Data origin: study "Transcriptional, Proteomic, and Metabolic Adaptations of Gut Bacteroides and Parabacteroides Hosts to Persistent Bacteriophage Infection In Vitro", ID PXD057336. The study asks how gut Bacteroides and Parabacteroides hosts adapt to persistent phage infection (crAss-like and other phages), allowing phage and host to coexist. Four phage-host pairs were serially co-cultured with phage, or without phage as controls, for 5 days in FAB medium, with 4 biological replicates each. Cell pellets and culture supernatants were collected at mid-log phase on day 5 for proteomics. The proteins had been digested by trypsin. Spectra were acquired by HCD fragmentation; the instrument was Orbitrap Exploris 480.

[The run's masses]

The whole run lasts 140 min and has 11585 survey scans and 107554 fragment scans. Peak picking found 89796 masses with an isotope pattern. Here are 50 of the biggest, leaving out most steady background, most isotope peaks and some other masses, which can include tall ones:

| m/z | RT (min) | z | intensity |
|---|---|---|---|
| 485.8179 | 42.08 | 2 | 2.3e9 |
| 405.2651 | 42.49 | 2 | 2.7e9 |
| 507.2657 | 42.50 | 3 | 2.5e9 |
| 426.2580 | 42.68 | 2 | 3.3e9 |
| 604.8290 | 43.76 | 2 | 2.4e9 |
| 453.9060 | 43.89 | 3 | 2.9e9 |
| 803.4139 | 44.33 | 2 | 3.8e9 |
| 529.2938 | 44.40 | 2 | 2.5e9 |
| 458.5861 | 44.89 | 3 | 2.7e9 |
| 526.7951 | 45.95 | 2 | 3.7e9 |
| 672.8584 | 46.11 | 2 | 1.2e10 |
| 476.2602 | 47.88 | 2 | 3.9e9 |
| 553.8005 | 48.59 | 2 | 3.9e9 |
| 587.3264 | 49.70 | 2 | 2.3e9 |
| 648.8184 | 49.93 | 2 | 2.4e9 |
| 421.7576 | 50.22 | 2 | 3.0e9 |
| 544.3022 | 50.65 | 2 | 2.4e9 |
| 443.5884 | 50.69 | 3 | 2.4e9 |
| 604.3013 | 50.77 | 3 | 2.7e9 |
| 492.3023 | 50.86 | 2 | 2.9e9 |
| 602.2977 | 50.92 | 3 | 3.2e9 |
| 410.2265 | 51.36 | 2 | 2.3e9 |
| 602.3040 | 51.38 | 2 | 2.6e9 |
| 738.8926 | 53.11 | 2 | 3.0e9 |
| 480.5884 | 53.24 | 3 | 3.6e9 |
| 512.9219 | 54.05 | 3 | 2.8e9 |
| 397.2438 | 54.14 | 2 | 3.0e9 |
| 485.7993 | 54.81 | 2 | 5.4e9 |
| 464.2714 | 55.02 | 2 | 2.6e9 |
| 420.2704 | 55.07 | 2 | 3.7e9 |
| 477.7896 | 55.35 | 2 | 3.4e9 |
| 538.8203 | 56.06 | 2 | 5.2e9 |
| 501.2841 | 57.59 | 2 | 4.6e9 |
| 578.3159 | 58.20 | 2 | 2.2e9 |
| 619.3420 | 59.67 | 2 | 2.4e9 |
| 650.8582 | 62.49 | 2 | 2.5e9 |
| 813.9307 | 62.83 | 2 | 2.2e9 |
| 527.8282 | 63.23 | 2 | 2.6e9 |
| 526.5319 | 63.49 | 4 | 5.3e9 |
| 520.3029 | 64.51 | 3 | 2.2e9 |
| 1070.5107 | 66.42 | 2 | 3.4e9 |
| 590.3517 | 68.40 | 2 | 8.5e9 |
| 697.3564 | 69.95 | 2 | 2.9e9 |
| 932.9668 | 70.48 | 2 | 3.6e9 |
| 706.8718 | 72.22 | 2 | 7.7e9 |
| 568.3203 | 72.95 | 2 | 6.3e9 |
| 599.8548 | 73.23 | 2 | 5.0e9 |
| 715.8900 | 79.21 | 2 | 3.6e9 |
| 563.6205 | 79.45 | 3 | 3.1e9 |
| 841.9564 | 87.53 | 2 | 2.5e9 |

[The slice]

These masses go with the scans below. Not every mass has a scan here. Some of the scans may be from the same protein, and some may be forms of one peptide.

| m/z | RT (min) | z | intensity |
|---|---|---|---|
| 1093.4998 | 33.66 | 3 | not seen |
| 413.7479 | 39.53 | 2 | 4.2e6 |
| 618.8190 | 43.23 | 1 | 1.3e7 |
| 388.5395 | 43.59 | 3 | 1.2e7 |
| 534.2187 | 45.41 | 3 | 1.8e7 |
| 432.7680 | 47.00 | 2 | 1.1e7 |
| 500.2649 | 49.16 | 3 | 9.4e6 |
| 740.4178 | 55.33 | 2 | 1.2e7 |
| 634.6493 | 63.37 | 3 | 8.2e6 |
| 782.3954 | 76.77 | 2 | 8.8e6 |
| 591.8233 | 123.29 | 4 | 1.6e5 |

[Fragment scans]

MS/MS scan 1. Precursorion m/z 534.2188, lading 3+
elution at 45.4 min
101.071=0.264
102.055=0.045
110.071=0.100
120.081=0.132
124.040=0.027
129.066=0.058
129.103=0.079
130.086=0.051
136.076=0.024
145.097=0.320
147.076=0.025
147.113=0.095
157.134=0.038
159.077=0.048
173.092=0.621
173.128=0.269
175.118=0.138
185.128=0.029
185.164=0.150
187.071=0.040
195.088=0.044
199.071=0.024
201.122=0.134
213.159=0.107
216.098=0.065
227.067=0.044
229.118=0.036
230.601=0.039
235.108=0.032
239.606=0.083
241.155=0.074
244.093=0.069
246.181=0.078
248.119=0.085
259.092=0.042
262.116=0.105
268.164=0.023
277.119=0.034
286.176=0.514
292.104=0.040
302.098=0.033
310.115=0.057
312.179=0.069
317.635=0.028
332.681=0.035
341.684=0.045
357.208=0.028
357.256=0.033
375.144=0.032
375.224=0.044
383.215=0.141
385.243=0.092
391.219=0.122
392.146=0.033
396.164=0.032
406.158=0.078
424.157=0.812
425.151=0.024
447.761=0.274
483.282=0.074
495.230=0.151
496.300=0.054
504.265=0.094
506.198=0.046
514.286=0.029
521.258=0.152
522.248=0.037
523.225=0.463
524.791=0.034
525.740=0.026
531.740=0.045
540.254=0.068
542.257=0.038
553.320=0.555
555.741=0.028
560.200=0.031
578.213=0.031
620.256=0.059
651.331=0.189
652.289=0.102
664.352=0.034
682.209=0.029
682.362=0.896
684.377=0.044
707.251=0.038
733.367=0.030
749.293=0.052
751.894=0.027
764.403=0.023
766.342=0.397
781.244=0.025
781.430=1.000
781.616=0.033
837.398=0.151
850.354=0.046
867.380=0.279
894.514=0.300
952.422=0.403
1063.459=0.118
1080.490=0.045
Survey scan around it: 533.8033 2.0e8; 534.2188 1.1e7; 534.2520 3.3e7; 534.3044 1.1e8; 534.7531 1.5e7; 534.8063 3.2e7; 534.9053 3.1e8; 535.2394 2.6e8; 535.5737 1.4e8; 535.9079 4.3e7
Fragment annotation: -
Best candidate: unknown
Seems to contain ions of: TAIVEGLAHR [z=2] - 173.092 is b2, 175.118 is y1, 286.176 is b3, 312.179 is y2, 383.215 is y3, 385.243 is b4, 496.300 is y4, 514.286 is b5, 553.320 is y5, 682.362 is y6, 781.430 is y7, 894.514 is y8

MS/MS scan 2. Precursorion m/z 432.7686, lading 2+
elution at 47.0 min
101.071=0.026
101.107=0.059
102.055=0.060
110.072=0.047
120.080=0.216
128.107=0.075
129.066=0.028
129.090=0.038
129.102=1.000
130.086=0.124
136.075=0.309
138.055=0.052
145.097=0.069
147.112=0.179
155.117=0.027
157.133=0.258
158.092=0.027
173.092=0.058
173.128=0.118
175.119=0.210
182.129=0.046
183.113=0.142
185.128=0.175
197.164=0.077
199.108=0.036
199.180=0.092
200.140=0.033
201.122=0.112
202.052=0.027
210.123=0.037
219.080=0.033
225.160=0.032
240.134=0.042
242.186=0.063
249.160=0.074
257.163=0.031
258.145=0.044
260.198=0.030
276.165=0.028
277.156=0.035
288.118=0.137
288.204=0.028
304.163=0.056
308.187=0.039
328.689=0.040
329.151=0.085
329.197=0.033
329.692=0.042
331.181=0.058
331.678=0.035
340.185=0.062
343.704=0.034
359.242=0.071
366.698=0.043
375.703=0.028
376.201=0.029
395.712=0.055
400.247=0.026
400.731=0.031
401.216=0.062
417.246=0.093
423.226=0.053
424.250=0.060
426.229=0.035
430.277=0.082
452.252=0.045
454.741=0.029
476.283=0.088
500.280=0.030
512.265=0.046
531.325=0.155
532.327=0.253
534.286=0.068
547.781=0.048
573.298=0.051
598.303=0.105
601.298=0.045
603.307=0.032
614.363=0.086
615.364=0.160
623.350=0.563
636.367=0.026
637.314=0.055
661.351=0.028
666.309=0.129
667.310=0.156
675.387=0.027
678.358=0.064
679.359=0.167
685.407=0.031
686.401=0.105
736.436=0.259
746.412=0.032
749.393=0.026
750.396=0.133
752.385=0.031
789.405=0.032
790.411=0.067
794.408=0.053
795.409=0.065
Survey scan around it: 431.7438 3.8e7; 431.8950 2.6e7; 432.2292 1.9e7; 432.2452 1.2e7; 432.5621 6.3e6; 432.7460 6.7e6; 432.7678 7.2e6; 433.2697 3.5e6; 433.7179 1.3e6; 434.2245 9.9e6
Fragment annotation: 175.119 is y1 +R, 276.165 is y2 +T, 623.350 is y5 +FSL, 736.436 is y6 +I, 242.186 is b2 +KI, 476.283 is b4 +FS, 158.092 is y1-NH3, 225.160 is b2-NH3, 101.107 is a1, 424.250 is prec-NH3^2+, 120.080 is immonium F
Best candidate: KIFSLTR [near certain, 98%]
Source protein: Uncharacterized protein (BILFYP9_03732, A0A6N2WR48, Bacteroides intestinalis)

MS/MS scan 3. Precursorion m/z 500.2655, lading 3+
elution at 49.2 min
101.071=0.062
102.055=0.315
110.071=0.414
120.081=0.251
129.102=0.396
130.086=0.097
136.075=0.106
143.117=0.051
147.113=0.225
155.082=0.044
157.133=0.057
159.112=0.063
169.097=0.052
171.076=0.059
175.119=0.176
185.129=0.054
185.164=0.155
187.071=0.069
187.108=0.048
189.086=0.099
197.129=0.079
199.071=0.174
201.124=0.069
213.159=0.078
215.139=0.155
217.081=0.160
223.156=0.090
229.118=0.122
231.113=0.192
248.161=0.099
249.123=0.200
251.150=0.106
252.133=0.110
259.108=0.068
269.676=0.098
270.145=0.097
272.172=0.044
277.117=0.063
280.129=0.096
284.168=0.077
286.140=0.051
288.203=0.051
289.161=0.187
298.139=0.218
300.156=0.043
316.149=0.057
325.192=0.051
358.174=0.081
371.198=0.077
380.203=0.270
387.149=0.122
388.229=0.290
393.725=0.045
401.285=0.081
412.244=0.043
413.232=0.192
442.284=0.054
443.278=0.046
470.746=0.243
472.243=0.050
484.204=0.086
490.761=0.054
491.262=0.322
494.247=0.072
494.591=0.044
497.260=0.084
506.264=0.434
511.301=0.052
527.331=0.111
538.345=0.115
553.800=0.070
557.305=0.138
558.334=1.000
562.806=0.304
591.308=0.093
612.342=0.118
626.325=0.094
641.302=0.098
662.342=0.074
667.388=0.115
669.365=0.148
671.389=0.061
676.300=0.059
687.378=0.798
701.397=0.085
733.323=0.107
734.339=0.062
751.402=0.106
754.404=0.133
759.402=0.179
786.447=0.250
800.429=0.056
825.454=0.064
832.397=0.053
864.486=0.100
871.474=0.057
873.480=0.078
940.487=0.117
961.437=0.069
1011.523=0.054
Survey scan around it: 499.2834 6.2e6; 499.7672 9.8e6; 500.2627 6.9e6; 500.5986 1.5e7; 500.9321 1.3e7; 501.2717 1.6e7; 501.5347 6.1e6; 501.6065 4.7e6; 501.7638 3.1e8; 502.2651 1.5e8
Fragment annotation: 175.119 is y1 +R, 288.203 is y2 +L, 401.285 is y3 +I, 538.345 is y4 +H, 269.676 is y4^2+, 667.388 is y5 +E, 412.244 is y7^2+ +GV, 676.300 is b5, 733.323 is b6 +G, 832.397 is b7 +V, 961.437 is b8 +E, 325.192 is y5-H2O^2+, 494.591 is prec-NH3^3+, 101.071 is immonium Q, 102.055 is immonium E, 110.071 is immonium H, 120.081 is immonium F
Best candidate: FREQDGVEHILR [very likely, 90%]
Source protein: FecR family protein (DWX27_17855, A0A412P557, Bacteroides intestinalis)

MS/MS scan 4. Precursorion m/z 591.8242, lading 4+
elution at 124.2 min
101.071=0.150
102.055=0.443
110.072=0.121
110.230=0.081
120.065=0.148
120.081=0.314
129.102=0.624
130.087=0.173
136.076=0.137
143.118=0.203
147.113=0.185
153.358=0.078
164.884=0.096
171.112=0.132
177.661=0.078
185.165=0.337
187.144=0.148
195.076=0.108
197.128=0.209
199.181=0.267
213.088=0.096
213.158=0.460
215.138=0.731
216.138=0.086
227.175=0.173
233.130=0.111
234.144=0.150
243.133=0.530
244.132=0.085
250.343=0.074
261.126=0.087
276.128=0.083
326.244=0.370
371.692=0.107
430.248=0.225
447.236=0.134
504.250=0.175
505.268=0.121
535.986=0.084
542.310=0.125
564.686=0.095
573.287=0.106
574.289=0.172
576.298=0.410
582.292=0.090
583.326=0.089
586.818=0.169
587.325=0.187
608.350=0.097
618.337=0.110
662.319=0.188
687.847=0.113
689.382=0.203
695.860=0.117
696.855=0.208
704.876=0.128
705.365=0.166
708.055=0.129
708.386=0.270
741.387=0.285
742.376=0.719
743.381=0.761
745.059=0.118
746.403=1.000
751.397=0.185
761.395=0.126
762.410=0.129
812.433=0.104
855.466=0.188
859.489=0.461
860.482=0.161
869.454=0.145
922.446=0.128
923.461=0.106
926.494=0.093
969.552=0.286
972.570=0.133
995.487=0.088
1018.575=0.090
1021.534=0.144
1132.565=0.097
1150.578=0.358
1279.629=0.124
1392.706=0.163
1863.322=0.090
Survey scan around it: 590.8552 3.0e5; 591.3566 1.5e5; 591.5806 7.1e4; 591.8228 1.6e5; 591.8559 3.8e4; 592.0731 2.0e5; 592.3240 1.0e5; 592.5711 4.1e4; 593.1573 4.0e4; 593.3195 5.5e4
Fragment annotation: -
Best candidate: no reliable match

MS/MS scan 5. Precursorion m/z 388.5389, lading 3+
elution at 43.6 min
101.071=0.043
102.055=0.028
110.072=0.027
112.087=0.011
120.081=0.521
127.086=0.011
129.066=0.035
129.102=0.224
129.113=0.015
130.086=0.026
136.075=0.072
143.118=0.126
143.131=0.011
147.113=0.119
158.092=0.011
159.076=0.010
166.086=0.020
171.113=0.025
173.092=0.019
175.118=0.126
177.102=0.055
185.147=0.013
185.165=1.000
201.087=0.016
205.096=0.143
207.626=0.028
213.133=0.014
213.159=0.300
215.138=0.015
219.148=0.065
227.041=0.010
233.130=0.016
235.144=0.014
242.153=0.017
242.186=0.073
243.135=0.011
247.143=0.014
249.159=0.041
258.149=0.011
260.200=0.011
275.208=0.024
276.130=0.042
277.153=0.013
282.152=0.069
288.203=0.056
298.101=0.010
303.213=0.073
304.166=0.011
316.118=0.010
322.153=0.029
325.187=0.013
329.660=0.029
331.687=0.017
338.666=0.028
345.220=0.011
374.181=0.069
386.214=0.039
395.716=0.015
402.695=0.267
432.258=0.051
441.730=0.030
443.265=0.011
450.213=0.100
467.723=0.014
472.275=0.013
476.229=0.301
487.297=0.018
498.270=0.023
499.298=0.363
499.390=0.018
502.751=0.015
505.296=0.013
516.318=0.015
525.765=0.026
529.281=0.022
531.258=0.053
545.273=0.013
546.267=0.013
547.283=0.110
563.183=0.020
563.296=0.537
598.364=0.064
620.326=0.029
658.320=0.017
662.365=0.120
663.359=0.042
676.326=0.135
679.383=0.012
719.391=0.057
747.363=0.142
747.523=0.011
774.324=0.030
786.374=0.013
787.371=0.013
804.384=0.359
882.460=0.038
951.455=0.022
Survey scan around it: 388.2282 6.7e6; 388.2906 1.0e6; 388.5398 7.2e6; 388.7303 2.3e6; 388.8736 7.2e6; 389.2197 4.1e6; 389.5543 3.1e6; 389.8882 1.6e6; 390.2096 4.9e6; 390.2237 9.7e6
Fragment annotation: 175.118 is y1 +R, 303.213 is y2 +K, 432.258 is y3 +E, 547.283 is y4 +D, 676.326 is y5 +E, 338.666 is y5^2+, 747.363 is y6 +A, 374.181 is y6^2+, 804.384 is y7 +G, 402.695 is y7^2+, 951.455 is y8 +F, 476.229 is y8^2+, 525.765 is y9^2+ +V, 213.159 is b2 +LV, 158.092 is y1-NH3, 207.626 is y3-H2O^2+, 658.320 is y5-H2O, 329.660 is y5-H2O^2+, 786.374 is y7-H2O, 185.165 is a2, 101.071 is int. GA-CO, 129.066 is int. GA, 173.092 is int. AE-CO, 177.102 is int. FG-CO, 201.087 is int. AE, 205.096 is int. FG, 219.148 is int. VF-CO, 247.143 is int. VF, 304.166 is int. VFG, 102.055 is immonium E, 112.087 is immonium R-NH3, 120.081 is immonium F, 129.113 is immonium R, 787.371 is y7-H2O iso1
Best candidate: LVFGAEDEKR [near certain, 99%]
Source protein: tRNA-specific adenosine deaminase (tadA, A0A415NCU9, Bacteroides intestinalis)
Likely interfering peptide: GIIYVDKTEK [z=3] - 147.113 is y1, 171.113 is b2, 505.296 is y4, 620.326 is y5, 719.391 is y6, 882.460 is y7

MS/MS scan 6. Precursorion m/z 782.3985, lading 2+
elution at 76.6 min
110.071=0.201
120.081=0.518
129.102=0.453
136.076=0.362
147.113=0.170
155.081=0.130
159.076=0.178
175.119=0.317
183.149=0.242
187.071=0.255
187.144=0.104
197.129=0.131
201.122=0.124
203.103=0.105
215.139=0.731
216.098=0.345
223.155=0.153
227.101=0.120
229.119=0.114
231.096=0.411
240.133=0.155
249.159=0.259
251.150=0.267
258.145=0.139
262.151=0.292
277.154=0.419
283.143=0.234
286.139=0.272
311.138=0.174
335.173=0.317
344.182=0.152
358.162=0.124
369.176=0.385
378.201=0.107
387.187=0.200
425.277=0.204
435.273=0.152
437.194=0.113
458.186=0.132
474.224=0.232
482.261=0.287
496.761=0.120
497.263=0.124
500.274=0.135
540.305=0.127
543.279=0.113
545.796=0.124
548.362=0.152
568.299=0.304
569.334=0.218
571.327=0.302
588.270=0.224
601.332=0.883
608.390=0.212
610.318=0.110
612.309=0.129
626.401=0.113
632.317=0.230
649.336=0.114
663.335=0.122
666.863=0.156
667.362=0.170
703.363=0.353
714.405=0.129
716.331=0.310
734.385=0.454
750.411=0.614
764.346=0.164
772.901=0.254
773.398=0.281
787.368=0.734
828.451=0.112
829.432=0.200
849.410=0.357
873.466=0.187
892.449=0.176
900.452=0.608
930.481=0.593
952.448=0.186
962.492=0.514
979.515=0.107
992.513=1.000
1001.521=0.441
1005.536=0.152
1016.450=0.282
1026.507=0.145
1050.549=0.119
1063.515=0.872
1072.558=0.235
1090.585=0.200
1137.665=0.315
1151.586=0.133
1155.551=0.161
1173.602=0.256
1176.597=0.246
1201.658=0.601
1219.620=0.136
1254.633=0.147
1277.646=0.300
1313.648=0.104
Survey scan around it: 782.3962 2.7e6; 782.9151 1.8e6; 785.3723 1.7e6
Fragment annotation: -
Best candidate: no confident match
Seems to contain ions of: DAVTLYLAQNPDSR [z=2] - 175.119 is y1, 187.071 is b2, 262.151 is y2, 286.139 is b3, 387.187 is b4, 500.274 is b5, 588.270 is y5, 663.335 is b6, 716.331 is y6, 787.368 is y7, 900.452 is y8, 1063.515 is y9, 1176.597 is y10, 1277.646 is y11

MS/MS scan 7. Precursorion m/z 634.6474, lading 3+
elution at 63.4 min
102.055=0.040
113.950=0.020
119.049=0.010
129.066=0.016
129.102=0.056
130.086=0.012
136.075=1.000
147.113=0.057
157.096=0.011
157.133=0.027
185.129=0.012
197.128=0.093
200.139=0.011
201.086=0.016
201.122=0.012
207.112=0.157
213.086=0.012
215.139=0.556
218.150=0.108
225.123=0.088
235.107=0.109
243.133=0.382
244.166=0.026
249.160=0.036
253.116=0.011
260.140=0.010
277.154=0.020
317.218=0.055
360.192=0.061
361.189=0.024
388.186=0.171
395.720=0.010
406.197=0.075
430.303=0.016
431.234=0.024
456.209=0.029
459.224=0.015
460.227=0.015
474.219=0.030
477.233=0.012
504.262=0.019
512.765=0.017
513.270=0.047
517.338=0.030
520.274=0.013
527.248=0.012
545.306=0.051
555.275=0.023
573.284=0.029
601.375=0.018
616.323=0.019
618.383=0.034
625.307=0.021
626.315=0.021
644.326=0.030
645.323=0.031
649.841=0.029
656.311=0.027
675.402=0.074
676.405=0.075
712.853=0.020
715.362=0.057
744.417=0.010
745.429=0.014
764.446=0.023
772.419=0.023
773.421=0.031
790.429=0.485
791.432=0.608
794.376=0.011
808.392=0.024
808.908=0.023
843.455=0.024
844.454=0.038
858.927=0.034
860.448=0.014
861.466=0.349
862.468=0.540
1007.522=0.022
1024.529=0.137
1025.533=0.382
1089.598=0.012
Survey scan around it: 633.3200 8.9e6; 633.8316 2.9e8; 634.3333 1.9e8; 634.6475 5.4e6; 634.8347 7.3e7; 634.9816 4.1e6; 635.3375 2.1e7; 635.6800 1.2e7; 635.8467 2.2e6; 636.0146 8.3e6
Fragment annotation: -
Best candidate: unknown

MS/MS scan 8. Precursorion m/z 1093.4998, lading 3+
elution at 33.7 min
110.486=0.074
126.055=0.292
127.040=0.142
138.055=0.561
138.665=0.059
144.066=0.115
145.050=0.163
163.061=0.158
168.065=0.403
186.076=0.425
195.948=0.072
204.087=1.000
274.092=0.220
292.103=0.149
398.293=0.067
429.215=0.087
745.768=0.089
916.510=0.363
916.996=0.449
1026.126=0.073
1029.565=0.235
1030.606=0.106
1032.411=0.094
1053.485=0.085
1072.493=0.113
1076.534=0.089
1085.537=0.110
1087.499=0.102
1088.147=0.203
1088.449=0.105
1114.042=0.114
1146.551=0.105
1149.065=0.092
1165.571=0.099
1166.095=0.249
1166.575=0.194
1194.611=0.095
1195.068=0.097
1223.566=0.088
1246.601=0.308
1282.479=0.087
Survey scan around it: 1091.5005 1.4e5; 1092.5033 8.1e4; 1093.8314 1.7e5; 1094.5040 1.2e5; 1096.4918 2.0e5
Fragment annotation: -
Best candidate: unassigned

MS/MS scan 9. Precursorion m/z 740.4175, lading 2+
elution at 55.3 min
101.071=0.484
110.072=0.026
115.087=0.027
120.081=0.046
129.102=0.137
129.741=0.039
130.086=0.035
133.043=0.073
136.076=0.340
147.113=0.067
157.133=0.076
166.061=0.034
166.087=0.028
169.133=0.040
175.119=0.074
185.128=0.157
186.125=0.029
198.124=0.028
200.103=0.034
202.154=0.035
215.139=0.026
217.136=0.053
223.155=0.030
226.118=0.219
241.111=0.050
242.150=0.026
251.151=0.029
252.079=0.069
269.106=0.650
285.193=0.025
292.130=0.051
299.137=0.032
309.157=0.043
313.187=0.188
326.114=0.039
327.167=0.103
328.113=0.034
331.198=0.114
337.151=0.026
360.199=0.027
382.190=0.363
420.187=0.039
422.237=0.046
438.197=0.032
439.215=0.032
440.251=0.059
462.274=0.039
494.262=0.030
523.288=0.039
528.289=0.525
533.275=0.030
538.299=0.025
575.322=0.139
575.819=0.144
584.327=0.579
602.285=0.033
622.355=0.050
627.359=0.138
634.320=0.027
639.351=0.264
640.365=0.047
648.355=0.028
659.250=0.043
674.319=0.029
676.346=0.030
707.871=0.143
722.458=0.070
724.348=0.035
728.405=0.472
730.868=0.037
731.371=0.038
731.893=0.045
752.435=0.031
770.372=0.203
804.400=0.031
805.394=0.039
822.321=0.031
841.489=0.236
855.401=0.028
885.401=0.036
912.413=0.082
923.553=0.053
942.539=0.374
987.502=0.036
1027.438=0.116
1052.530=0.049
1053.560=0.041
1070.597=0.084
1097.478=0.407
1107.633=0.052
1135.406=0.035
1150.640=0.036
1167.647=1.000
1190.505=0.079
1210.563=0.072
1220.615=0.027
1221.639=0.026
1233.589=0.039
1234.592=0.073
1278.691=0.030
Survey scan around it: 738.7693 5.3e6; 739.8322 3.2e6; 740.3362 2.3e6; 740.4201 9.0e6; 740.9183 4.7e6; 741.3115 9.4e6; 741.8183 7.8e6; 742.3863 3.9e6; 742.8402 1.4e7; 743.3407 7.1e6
Fragment annotation: 175.119 is y1 +R, 360.199 is y3 +GQ, 528.289 is y5 +PA, 627.359 is y6 +V, 728.405 is y7 +T, 841.489 is y8 +I, 942.539 is y9 +T, 1070.597 is y10 +Q, 1167.647 is y11 +P, 584.327 is y11^2+, 648.355 is y12^2+ +Q, 185.128 is b2 +LA, 313.187 is b3 +Q, 538.299 is b5 +PQ, 639.351 is b6 +T, 752.435 is b7 +I, 1053.560 is y10-NH3, 575.322 is y11-H2O^2+, 575.819 is y11-NH3^2+, 1278.691 is y12-NH3, 157.133 is a2, 285.193 is a3, 198.124 is int. QP-CO, 200.103 is int. AQ, 215.139 is int. TI, 226.118 is int. QP, 309.157 is int. PQT-H2O, 327.167 is int. PQT, 440.251 is int. PQTI, 640.365 is int. PQTITV, 101.071 is immonium Q
Best candidate: LAQPQTITVPAGQR [near certain, 99%]
Source protein: FecR family protein (DWX27_17855, A0A412P557, Bacteroides intestinalis)
Likely interfering peptide: MHIPDDPAYYEK [z=2] - 147.113 is y1, 269.106 is b2, 382.190 is b3, 439.215 is y3, 602.285 is y4, 770.372 is y6, 885.401 is y7, 1097.478 is y9, 1210.563 is y10

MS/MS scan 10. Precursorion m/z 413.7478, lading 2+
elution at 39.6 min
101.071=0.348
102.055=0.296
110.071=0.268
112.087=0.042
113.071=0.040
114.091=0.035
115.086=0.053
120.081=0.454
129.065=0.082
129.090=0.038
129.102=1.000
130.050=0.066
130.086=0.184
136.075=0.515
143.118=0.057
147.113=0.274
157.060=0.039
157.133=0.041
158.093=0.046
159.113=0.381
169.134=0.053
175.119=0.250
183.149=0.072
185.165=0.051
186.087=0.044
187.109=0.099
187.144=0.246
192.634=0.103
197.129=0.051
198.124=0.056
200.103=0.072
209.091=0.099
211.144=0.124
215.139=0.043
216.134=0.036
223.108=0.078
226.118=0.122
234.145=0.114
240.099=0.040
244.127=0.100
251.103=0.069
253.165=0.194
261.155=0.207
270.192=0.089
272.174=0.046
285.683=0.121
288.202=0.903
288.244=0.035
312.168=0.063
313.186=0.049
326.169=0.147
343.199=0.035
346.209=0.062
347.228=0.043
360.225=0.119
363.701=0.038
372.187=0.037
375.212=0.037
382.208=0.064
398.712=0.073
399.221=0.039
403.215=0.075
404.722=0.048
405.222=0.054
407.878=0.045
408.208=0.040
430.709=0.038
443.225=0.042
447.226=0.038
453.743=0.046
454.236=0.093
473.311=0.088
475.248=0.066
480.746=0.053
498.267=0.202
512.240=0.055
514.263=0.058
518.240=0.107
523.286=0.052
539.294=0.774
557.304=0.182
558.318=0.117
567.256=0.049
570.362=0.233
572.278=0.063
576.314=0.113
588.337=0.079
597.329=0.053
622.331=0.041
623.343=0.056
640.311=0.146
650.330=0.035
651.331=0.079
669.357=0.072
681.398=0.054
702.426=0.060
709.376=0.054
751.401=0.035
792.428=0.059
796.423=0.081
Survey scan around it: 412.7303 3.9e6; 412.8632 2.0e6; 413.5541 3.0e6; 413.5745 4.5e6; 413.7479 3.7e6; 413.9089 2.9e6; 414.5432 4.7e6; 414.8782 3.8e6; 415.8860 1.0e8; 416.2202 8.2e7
Fragment annotation: 175.119 is y1 +R, 288.202 is y2 +I, 557.304 is y5 +PGD, 270.192 is b2 +IR, 539.294 is b5 +PGD, 158.093 is y1-NH3, 443.225 is y4-NH3, 253.165 is b2-NH3, 112.087 is immonium R-NH3
Best candidate: IRPGDIR [likely, 70%] / another sequence or form [long shot, 30%]
Source protein: TonB-dependent receptor (DWX27_16325, A0AAQ0LMQ8, Bacteroides intestinalis), if the peptide is right
Likely interfering peptide: KSPVEQPLVNK [z=3] - 147.113 is y1, 216.134 is b2, 261.155 is y2, 313.186 is b3, 360.225 is y3, 473.311 is y4, 570.362 is y5, 669.357 is b6

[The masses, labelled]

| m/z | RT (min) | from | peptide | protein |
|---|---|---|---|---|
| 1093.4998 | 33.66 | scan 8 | unlabelled | - |
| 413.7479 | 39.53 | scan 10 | IRPGDIR (uncertain) | TonB-dependent receptor (A0AAQ0LMQ8), if the peptide is right |
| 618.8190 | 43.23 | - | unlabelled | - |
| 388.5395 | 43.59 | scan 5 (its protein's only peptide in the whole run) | LVFGAEDEKR | tadA (rests on one peptide) |
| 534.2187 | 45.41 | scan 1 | unlabelled | - |
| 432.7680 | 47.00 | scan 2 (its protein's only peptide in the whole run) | KIFSLTR | Uncharacterized protein (A0A6N2WR48) (rests on one peptide) |
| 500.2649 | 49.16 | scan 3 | FREQDGVEHILR | FecR family protein (A0A412P557) |
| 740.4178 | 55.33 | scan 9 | LAQPQTITVPAGQR | FecR family protein (A0A412P557) |
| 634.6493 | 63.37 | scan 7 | unlabelled | - |
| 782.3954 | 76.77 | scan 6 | unlabelled | - |
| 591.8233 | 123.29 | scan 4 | unlabelled | - |

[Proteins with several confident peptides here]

- Scans 3 and 9: 2 peptides of FecR family protein (DWX27_17855, A0A412P557, Bacteroides intestinalis). These scans cover residues 93-106 and 276-287 of its 311 residues.